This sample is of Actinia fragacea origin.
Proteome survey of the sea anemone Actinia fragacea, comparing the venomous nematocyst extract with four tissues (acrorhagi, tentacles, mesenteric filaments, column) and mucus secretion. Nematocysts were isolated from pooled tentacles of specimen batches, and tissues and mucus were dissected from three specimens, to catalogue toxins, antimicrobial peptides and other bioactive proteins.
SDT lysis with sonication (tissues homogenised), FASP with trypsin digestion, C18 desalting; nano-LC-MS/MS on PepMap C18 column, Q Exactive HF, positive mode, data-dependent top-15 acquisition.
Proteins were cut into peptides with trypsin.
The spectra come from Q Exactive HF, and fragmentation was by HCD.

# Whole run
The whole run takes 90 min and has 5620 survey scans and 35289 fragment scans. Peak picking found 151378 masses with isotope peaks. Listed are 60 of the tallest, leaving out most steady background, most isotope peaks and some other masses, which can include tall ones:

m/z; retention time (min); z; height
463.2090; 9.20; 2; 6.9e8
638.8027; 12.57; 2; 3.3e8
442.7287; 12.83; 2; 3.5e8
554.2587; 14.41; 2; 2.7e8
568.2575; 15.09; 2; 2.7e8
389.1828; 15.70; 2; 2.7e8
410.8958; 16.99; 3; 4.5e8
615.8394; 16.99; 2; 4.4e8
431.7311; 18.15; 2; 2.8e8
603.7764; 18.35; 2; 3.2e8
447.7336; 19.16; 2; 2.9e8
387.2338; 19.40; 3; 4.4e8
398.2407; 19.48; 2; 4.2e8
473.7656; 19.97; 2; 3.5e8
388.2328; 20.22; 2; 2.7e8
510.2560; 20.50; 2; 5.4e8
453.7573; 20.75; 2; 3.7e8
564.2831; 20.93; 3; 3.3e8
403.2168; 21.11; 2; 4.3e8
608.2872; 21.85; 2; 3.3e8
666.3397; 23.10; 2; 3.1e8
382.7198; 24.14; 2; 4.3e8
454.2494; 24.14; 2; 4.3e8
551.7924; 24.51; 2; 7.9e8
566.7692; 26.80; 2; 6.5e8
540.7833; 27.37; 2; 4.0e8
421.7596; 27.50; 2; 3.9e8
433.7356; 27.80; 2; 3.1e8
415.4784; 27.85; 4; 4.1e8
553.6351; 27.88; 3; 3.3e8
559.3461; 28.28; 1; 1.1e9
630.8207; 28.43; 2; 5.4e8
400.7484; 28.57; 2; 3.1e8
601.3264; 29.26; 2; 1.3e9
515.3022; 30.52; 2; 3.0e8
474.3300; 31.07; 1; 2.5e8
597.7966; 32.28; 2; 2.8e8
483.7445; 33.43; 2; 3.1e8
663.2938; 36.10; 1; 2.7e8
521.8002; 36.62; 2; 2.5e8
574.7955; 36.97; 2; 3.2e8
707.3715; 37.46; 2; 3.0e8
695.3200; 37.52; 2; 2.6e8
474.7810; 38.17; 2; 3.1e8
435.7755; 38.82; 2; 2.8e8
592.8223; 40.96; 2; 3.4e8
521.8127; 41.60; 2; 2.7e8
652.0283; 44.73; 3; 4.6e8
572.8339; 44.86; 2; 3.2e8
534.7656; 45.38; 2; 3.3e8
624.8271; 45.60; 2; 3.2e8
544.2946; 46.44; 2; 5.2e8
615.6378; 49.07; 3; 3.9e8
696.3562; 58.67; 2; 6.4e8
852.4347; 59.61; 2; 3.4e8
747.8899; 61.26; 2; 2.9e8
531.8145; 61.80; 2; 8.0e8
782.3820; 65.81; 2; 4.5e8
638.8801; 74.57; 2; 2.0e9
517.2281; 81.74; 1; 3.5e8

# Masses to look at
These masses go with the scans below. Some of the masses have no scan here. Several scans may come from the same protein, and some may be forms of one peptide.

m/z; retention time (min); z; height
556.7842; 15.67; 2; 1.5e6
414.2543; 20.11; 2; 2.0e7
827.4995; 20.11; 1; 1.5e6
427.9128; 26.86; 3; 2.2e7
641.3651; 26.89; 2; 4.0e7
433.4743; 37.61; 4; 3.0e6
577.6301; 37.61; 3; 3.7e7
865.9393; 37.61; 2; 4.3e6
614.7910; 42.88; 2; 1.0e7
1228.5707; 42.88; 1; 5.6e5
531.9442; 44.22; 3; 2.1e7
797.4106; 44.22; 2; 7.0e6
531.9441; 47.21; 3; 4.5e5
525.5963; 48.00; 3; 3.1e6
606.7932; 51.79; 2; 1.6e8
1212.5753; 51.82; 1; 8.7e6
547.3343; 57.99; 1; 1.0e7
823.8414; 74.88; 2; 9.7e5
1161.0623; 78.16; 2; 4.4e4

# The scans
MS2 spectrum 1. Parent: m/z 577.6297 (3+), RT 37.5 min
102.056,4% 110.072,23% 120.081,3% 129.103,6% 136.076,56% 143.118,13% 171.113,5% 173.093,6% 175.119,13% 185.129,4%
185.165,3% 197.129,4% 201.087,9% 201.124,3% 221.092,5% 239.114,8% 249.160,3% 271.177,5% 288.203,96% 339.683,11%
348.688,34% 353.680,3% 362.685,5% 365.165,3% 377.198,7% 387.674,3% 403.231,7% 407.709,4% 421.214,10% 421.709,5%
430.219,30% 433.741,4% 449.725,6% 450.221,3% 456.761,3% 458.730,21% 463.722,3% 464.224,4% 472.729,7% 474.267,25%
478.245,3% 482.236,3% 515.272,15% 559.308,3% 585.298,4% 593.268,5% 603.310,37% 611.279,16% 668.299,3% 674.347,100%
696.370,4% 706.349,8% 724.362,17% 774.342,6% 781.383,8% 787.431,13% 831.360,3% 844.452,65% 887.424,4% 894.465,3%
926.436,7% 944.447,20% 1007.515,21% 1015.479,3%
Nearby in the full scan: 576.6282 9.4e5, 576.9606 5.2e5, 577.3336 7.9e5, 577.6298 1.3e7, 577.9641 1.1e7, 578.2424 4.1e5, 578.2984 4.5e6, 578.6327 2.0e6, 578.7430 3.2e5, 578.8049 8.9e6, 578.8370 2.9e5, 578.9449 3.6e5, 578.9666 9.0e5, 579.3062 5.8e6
Proposed peptides:
1. HTKDEIYGIAEADLR (confidence 0.99)
Assignments: 674.347 y6 | 288.203 y2 | 844.452 y8 | 136.076 Y immonium | 603.310 y5 | 474.267 y4 | 110.072 H immonium | 1007.515 y9 | 944.447 b8 | 724.362 b6 | 611.279 b5 | 787.431 y7 | 143.118 internal GI-CO | 175.119 y1 | 201.087 internal AE | 239.114 b2 | 706.349 b6-H2O | 472.729 b8²⁺ | 403.231 y3 | 926.436 b8-H2O | 173.093 internal AE-CO | 221.092 internal YG | 171.113 internal GI | 362.685 b6²⁺ | 271.177 y2-NH3 | 593.268 b5-H2O | 696.370 a6 | 585.298 y5-H2O | 464.224 b4-H2O | 887.424 b7 | 102.056 E immonium | 185.129 internal IA | 482.236 b4 | 463.722 b8-H2O²⁺ | 353.680 b6-H2O²⁺

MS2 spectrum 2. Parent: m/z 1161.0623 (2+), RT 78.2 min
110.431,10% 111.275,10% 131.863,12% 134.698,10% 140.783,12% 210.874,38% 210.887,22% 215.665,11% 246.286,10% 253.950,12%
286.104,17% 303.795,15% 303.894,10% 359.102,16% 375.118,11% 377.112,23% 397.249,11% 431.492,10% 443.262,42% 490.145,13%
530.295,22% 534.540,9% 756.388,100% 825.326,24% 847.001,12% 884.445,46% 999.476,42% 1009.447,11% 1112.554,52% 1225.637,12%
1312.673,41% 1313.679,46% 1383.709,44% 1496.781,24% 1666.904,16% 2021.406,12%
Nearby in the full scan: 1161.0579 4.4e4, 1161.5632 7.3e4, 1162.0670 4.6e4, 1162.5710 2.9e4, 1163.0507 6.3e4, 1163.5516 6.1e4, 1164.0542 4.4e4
Proposed peptides:
1. DC(cam)TMFGLLASIIDGAPESPQAK (confidence 0.99)
Assignments: 756.388 y7 | 1112.554 y11 | 884.445 y9 | 1313.679 y13 isotope | 1383.709 y14 | 443.262 y4 | 999.476 y10 | 1312.673 y13 | 825.326 b7 | 1496.781 y15 | 377.112 b3 | 530.295 y5 | 1666.904 y17 | 359.102 b3-H2O | 490.145 b4-H2O | 1225.637 y12 | 1009.447 b9

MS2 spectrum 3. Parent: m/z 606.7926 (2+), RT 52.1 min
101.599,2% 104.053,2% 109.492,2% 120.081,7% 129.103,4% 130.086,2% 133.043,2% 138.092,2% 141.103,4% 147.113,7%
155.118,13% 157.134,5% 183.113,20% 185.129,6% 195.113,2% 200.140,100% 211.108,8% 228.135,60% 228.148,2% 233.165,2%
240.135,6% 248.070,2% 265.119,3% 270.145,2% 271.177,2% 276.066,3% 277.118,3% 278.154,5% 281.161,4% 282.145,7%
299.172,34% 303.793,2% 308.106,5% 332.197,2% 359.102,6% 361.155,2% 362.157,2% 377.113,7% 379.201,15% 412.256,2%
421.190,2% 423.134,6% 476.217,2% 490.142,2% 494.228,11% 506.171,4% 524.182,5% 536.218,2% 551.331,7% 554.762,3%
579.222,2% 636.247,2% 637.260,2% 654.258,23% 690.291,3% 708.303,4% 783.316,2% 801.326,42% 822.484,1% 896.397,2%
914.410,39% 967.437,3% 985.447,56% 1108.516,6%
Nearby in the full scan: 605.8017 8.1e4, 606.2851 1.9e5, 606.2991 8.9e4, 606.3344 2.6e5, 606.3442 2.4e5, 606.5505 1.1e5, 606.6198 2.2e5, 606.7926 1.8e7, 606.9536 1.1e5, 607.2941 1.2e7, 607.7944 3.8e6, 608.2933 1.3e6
Proposed peptides:
1. NLALFC(cam)DTMK (confidence 0.99)
Assignments: 200.140 a2 | 228.135 b2 | 985.447 y8 | 801.326 y6 | 914.410 y7 | 299.172 b3 | 654.258 y5 | 379.201 y3 | 494.228 y4 | 211.108 b2-NH3 | 377.113 internal C(cam)DT | 120.081 F immonium | 147.113 y1 | 282.145 b3-NH3 | 423.134 internal FC(cam)D | 359.102 internal C(cam)DT-H2O | 185.129 internal LA | 278.154 y2 | 157.134 internal LA-CO | 524.182 internal FC(cam)DT | 308.106 internal FC(cam) | 281.161 b3-H2O | 129.103 y1-H2O | 276.066 internal C(cam)D | 967.437 y8-H2O | 783.316 y6-H2O | 271.177 a3 | 248.070 internal C(cam)D-CO | 412.256 b4 | 133.043 C(cam) immonium | 130.086 y1-NH3 | 332.197 internal ALF | 896.397 y7-H2O | 476.217 y4-H2O | 421.190 internal LFC(cam) | 636.247 y5-H2O | 104.053 M immonium | 536.218 internal LFC(cam)D

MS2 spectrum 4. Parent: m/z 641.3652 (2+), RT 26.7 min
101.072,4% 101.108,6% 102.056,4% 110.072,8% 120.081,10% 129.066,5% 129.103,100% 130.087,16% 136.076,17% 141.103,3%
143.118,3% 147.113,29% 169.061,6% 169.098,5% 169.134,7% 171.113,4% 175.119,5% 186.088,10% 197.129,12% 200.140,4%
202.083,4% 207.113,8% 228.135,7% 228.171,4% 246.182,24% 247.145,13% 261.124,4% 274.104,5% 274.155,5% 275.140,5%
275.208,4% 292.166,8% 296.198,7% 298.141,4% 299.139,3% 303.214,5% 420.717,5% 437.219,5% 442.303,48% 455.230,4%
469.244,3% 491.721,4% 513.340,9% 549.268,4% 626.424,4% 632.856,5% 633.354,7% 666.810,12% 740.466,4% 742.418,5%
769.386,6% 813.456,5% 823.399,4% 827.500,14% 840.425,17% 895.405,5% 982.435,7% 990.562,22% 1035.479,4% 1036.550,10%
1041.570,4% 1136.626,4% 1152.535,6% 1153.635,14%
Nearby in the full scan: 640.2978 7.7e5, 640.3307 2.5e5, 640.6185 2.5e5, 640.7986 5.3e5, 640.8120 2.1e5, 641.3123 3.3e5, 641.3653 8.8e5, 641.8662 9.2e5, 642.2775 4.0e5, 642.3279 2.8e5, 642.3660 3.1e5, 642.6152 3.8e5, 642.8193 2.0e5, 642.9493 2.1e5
Proposed peptides:
1. KYYSNLAPVVK (confidence 0.99)
Assignments: 129.103 y1-H2O | 442.303 y4 | 147.113 y1 | 246.182 y2 | 990.562 y9 | 840.425 b7 | 136.076 Y immonium | 130.087 y1-NH3 | 1153.635 y10 | 827.500 y8 | 197.129 internal PV | 1036.550 b9 | 513.340 y5 | 292.166 b2 | 633.354 parent-NH3²⁺ isotope | 169.134 internal PV-CO | 228.135 internal NL | 296.198 internal PVV | 101.108 a1 | 769.386 b6 | 632.856 parent-NH3²⁺ | 437.219 b3-H2O | 275.140 b2-NH3 | 169.098 internal AP | 274.155 b2-H2O | 420.717 b7²⁺ | 202.083 internal SN | 740.466 y7 | 626.424 y6 | 455.230 b3 | 823.399 b7-NH3 | 228.171 y2-H2O | 200.140 internal NL-CO | 469.244 b8²⁺ | 141.103 internal AP-CO

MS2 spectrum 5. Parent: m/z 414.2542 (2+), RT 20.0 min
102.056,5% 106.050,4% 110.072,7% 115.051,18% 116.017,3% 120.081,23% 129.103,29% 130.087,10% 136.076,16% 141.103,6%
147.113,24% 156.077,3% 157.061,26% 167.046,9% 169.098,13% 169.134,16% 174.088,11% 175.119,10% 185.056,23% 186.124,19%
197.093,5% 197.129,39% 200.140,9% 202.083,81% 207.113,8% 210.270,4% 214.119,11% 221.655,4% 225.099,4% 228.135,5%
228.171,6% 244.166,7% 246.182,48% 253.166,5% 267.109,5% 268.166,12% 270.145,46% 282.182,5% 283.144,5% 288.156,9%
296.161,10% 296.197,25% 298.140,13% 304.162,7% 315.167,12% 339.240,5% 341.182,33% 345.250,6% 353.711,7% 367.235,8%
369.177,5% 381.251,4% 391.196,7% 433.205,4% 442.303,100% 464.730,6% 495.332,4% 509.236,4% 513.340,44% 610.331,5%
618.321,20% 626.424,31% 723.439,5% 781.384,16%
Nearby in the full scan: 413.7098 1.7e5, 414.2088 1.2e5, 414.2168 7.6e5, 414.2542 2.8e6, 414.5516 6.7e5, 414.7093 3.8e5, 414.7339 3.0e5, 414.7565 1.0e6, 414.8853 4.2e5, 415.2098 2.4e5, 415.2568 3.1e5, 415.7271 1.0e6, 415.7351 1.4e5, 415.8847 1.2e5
Against scan 4, this peptide measures about 454.22 Da lighter. The peaks in common include scan 4's y1, y2, y4, y5 and y6. Shifted by that mass: that scan's b6 to 315.167 (b3 here).
Proposed peptides:
1. SNLAPVVK (confidence 0.99)
Assignments: 442.303 y4 | 202.083 b2 | 246.182 y2 | 513.340 y5 | 197.129 internal PV | 626.424 y6 | 129.103 y1-H2O | 296.197 internal PVV | 147.113 y1 | 185.056 b2-NH3 | 169.134 internal PV-CO | 169.098 internal AP | 298.140 b3-NH3 | 268.166 internal APV | 315.167 b3 | 174.088 a2 | 130.087 y1-NH3 | 200.140 internal NL-CO | 367.235 internal APVV | 345.250 y3 | 228.171 y2-H2O | 141.103 internal AP-CO | 282.182 internal LAP | 723.439 y7-NH3 | 228.135 internal NL | 369.177 b4-NH3 | 381.251 internal LAPV | 221.655 y4²⁺

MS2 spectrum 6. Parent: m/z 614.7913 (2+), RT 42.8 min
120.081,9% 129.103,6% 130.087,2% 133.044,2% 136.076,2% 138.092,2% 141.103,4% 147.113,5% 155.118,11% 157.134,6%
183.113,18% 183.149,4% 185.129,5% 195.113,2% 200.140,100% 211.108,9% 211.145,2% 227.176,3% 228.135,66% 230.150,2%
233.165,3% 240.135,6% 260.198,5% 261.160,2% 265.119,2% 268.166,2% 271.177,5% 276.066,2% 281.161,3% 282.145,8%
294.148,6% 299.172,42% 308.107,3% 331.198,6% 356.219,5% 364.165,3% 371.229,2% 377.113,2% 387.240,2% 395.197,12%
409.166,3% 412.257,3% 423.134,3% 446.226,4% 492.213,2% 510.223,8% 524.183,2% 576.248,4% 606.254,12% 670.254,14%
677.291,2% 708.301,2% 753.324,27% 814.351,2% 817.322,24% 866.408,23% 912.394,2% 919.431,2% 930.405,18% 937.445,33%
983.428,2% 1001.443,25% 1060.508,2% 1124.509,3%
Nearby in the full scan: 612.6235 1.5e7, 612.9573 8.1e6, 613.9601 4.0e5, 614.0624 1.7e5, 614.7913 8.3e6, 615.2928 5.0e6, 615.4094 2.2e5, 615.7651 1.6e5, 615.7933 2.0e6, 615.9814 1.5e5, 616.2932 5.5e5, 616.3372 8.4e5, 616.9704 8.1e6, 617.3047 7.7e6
Relative to scan 3, this peptide measures about 16.00 Da heavier. Recurring here: scan 3's b2, b3, b4 and y1. Shifted by that mass: scan 3's y2 to 294.148, y3 to 395.197, y4 to 510.223, y5 to 670.254, y6 to 817.322.
Proposed peptides:
1. NLALFC(cam)DTM(ox)K (confidence 0.99)
Assignments: 200.140 a2 | 228.135 b2 | 299.172 b3 | 937.445 y8-CH4SO | 753.324 y6-CH4SO | 1001.443 y8 | 817.322 y6 | 866.408 y7-CH4SO | 930.405 y7 | 670.254 y5 | 606.254 y5-CH4SO | 395.197 y3 | 120.081 F immonium | 211.108 b2-NH3 | 282.145 b3-NH3 | 510.223 y4 | 129.103 y1-H2O | 294.148 y2 | 331.198 y3-CH4SO | 157.134 internal LA-CO | 147.113 y1 | 185.129 internal LA | 271.177 a3 | 446.226 y4-CH4SO | 423.134 internal FC(cam)D | 281.161 b3-H2O | 308.107 internal FC(cam) | 233.165 internal LF-CO | 412.257 b4 | 409.166 y6²⁺ | 276.066 internal C(cam)D | 130.087 y1-NH3 | 377.113 internal C(cam)DT | 261.160 internal LF | 912.394 y7-H2O | 133.044 C(cam) immonium | 524.183 internal FC(cam)DT | 230.150 y2-CH4SO | 983.428 y8-H2O | 492.213 y4-H2O

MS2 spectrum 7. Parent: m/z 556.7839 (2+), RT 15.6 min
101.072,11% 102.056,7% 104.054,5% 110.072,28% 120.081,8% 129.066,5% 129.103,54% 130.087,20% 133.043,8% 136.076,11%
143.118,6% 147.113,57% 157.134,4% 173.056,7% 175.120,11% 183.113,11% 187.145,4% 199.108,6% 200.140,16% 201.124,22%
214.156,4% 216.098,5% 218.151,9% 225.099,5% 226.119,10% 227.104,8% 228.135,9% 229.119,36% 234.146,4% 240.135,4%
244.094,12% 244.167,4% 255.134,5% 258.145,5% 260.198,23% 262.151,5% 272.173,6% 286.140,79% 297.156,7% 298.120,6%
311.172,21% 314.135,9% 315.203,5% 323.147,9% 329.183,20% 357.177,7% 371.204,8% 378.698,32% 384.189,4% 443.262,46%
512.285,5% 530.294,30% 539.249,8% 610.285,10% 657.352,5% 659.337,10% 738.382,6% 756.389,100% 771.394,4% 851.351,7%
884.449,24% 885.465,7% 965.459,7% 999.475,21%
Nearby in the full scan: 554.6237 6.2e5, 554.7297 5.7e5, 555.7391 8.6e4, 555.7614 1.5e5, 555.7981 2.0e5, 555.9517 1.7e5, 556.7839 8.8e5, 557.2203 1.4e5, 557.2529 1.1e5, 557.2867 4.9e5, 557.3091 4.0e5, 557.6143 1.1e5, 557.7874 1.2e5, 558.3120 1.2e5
Compared with scan 2, the neutral mass is about 1208.56 Da lighter. The peaks in common include scan 2's y4, y5, y7, y9 and y10.
Proposed peptides:
1. IDGAPESPQAK (confidence 0.99)
Assignments: 756.389 y7 | 286.140 b3 | 147.113 y1 | 129.103 y1-H2O | 443.262 y4 | 229.119 b2 | 378.698 y7²⁺ | 530.294 y5 | 884.449 y9 | 201.124 a2 | 999.475 y10 | 329.183 y3-NH3 | 130.087 y1-NH3 | 200.140 y2-H2O | 244.094 internal DGA | 101.072 Q immonium | 610.285 internal PESPQA | 659.337 y6 | 226.119 internal PQ | 314.135 internal PES | 218.151 y2 | 227.104 internal PE | 539.249 internal PESPQ | 297.156 internal PQA | 102.056 E immonium | 173.056 internal DG | 357.177 b4 | 738.382 y7-H2O | 199.108 internal PE-CO | 512.285 y5-H2O | 258.145 a3 | 129.066 internal GA | 384.189 internal SPQA

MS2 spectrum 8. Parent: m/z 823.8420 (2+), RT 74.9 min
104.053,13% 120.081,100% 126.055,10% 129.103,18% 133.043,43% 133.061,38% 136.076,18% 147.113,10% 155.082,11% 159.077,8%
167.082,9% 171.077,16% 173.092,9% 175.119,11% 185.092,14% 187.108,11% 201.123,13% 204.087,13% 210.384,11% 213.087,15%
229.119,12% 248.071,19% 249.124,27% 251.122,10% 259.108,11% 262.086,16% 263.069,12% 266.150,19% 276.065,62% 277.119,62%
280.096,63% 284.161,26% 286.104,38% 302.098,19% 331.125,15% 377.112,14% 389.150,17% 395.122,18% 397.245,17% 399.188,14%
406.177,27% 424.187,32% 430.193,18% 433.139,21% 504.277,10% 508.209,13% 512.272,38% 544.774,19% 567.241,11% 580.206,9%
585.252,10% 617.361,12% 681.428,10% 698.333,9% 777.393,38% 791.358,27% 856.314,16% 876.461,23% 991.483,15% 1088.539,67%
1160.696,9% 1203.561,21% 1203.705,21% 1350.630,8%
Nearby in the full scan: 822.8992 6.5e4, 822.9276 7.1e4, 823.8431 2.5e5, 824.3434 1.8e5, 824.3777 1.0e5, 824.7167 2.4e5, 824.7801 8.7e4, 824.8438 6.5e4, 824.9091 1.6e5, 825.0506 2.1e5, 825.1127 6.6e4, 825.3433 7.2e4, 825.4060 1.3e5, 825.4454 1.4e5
Proposed peptides:
1. EFFMDGEPSVIDC(cam)T (confidence 0.90)
Assignments: 120.081 F immonium | 280.096 y2 | 277.119 b2 | 133.043 C(cam) immonium | 512.272 internal PSVID | 424.187 b3 | 406.177 b3-H2O | 249.124 a2 | 791.358 y7 | 284.161 internal PSV | 433.139 internal MDGE | 302.098 internal DGE | 266.150 internal PSV-H2O | 395.122 y3 | 389.150 internal IDC(cam) | 397.245 internal PSVI | 262.086 y2-H2O | 856.314 b7 | 377.112 y3-H2O | 104.053 M immonium | 508.209 y4 | 259.108 b2-H2O

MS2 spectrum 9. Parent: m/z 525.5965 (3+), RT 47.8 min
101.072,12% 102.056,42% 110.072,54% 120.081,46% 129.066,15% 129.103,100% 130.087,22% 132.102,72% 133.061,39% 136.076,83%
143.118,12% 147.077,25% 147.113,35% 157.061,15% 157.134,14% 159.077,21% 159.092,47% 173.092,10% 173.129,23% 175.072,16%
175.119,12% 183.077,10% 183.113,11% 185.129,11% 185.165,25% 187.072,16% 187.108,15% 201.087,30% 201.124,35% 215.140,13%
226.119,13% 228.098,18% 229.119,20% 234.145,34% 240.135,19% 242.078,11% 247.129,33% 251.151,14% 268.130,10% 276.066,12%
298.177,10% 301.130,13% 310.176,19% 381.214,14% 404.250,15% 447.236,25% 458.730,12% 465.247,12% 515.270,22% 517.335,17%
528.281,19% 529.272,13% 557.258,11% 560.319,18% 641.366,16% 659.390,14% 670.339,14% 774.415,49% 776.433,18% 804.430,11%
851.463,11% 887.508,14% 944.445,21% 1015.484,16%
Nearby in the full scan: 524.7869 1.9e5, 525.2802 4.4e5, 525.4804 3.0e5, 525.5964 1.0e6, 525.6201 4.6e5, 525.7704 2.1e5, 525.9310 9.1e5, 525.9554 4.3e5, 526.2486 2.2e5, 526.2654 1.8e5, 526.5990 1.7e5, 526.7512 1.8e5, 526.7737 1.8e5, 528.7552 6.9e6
Against scan 1, the neutral mass is about 156.10 Da lighter. Shared peaks include scan 1's b8. Shifted by that mass: scan 1's y2 to 132.102 (y1 here), y3 to 247.129 (y2 here).
Proposed peptides:
1. HTKDEIYGIAEADL (confidence 0.50)
Assignments: 136.076 Y immonium | 132.102 y1 | 110.072 H immonium | 102.056 E immonium | 247.129 y2 | 944.445 b8 | 229.119 y2-H2O | 670.339 y7-H2O | 529.272 b9²⁺

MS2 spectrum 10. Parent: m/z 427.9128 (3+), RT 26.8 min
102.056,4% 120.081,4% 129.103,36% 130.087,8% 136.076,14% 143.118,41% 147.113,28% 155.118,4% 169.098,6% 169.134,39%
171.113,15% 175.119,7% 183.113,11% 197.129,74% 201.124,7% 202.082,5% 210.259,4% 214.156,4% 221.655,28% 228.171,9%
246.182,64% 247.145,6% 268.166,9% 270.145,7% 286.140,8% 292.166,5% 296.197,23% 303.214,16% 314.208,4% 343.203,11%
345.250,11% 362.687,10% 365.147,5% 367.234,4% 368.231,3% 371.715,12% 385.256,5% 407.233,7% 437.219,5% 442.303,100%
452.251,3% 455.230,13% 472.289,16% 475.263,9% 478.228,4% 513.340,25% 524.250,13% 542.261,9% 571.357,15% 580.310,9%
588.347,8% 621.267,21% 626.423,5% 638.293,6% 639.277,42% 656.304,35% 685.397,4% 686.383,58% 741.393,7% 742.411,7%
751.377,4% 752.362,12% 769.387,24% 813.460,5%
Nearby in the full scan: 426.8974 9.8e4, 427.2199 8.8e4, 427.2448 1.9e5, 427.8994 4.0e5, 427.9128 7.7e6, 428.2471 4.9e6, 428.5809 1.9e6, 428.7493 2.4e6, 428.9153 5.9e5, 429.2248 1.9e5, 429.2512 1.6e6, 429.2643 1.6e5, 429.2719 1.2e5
Same neutral mass as scan 4, in a different charge state and at about the same time. Shared peaks include scan 4's b2, b3, b6, y1, y2, y4, y5 and y6.
Proposed peptides:
1. KYYSNLAPVVK (confidence 0.99)
Assignments: 442.303 y4 | 197.129 internal PV | 246.182 y2 | 639.277 b5-NH3 | 169.134 internal PV-CO | 129.103 y1-H2O | 656.304 b5 | 221.655 y4²⁺ | 147.113 y1 | 513.340 y5 | 769.387 b6 | 296.197 internal PVV | 136.076 Y immonium | 524.250 b4-H2O | 455.230 b3 | 752.362 b6-NH3 | 345.250 y3 | 542.261 b4 | 228.171 y2-H2O | 268.166 internal APV | 130.087 y1-NH3 | 741.393 a6 | 169.098 internal AP | 638.293 b5-H2O | 626.423 y6 | 437.219 b3-H2O | 202.082 internal SN | 365.147 internal YSN | 292.166 b2 | 367.234 internal APVV | 478.228 internal YSNL | 751.377 b6-H2O

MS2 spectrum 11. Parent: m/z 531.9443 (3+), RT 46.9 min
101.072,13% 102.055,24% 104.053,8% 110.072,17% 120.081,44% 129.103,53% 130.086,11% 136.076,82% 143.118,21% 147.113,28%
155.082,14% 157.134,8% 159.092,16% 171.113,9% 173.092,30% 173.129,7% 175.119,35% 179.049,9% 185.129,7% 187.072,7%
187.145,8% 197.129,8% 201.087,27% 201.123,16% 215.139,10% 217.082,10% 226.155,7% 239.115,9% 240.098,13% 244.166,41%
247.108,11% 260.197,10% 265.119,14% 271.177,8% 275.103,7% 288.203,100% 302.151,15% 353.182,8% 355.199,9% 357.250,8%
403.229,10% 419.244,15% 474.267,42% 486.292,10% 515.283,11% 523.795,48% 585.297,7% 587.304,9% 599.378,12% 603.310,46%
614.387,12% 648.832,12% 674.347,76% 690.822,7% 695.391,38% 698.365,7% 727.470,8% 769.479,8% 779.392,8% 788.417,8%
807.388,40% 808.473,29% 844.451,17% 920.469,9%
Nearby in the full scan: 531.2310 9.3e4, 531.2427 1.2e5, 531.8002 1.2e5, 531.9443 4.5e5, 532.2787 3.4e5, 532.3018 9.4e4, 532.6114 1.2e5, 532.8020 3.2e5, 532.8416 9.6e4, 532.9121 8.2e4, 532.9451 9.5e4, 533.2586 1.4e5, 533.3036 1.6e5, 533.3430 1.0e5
Relative to scan 1, this peptide measures about 137.06 Da lighter. The peaks in common include scan 1's y1, y2, y3, y4, y5, y6 and y8. Moved by the same mass: scan 1's b6 to 587.304 (b5 here), b8 to 807.388 (b7 here).
Proposed peptides:
1. TKDEIYGIAEADLR (confidence 0.99)
Assignments: 288.203 y2 | 136.076 Y immonium | 674.347 y6 | 603.310 y5 | 474.267 y4 | 807.388 b7 | 175.119 y1 | 173.092 b3²⁺ | 201.087 internal AE | 102.055 E immonium | 143.118 internal GI-CO | 844.451 y8 | 403.229 y3 | 587.304 b5 | 920.469 b8 | 171.113 internal GI | 271.177 y2-NH3 | 779.392 a7 | 157.134 internal IA-CO | 187.072 internal AD | 585.297 y5-H2O | 185.129 internal IA

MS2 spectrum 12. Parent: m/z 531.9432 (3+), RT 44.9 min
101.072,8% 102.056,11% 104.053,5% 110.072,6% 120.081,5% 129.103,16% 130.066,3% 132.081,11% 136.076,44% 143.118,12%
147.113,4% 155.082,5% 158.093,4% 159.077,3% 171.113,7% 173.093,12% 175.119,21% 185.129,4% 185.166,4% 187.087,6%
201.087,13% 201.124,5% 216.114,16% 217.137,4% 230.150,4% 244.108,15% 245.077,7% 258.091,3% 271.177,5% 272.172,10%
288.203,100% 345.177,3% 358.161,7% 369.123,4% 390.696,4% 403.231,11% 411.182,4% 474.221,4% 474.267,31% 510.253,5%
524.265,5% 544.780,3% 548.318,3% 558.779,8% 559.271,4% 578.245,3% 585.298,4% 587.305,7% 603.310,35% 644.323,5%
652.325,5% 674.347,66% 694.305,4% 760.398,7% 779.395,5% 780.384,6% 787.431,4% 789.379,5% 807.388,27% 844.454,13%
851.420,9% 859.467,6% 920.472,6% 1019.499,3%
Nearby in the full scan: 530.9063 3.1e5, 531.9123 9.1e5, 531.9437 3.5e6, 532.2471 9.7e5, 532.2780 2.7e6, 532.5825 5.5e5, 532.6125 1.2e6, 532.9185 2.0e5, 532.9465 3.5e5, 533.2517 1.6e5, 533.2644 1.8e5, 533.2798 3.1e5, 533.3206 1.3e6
Same precursor as scan 11, but 2 min earlier. Recurring here: that scan's b8, y1, y2, y3, y4, y5, y6 and y8.
Proposed peptides:
1. TKDEIYGIAEADLR (confidence 0.99)
Assignments: 288.203 y2 | 674.347 y6 | 136.076 Y immonium | 603.310 y5 | 474.267 y4 | 807.388 b7 | 175.119 y1 | 844.454 y8 | 201.087 internal AE | 143.118 internal GI-CO | 173.093 b3²⁺ | 102.056 E immonium | 403.231 y3 | 358.161 internal DEI | 245.077 internal DE | 587.305 b5 | 171.113 internal GI | 920.472 b8 | 271.177 y2-NH3 | 789.379 b7-H2O | 779.395 a7 | 787.431 y7 | 230.150 b2 | 474.221 b4 | 585.298 y5-H2O | 158.093 y1-NH3 | 185.129 internal IA | 345.177 b3

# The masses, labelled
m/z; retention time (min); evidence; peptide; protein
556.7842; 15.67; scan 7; IDGAPESPQAK; Failed axon connections homolog (A0A6P8HM51)
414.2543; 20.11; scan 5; SNLAPVVK; Failed axon connections homolog (A0A6P8HM51)
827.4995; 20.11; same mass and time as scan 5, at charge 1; SNLAPVVK; Failed axon connections homolog (A0A6P8HM51)
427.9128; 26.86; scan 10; KYYSNLAPVVK; Failed axon connections homolog (A0A6P8HM51)
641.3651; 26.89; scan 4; KYYSNLAPVVK; Failed axon connections homolog (A0A6P8HM51)
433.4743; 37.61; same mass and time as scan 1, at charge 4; HTKDEIYGIAEADLR; Failed axon connections homolog (A0A6P8HM51)
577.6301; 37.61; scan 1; HTKDEIYGIAEADLR; Failed axon connections homolog (A0A6P8HM51)
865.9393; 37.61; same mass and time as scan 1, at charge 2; HTKDEIYGIAEADLR; Failed axon connections homolog (A0A6P8HM51)
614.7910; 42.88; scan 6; NLALFC(cam)DTM(ox)K; Failed axon connections homolog (A0A6P8HM51)
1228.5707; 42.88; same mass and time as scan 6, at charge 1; NLALFC(cam)DTM(ox)K; Failed axon connections homolog (A0A6P8HM51)
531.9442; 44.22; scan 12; TKDEIYGIAEADLR; Failed axon connections homolog (A0A6P8HM51)
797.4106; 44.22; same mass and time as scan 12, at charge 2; TKDEIYGIAEADLR; Failed axon connections homolog (A0A6P8HM51)
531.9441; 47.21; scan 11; TKDEIYGIAEADLR; Failed axon connections homolog (A0A6P8HM51)
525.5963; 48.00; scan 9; HTKDEIYGIAEADL (uncertain); Failed axon connections homolog (A0A6P8HM51), if the peptide is right
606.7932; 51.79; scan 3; NLALFC(cam)DTMK; Failed axon connections homolog (A0A6P8HM51)
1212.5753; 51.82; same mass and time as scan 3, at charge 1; NLALFC(cam)DTMK; Failed axon connections homolog (A0A6P8HM51)
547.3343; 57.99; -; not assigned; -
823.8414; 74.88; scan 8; EFFMDGEPSVIDC(cam)T; Failed axon connections homolog (A0A6P8HM51)
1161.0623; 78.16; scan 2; DC(cam)TMFGLLASIIDGAPESPQAK; Failed axon connections homolog (A0A6P8HM51)

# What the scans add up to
- Scans 1, 2, 3, 4, 5, 6, 7, 8, 10, 11 and 12: 8 peptides of Failed axon connections homolog (LOC116292858, A0A6P8HM51, Actinia tenebrosa). These scans cover residues 182-192, 215-229, 239-271 and 279-288 of its 402 residues. Scan 9 may belong here too.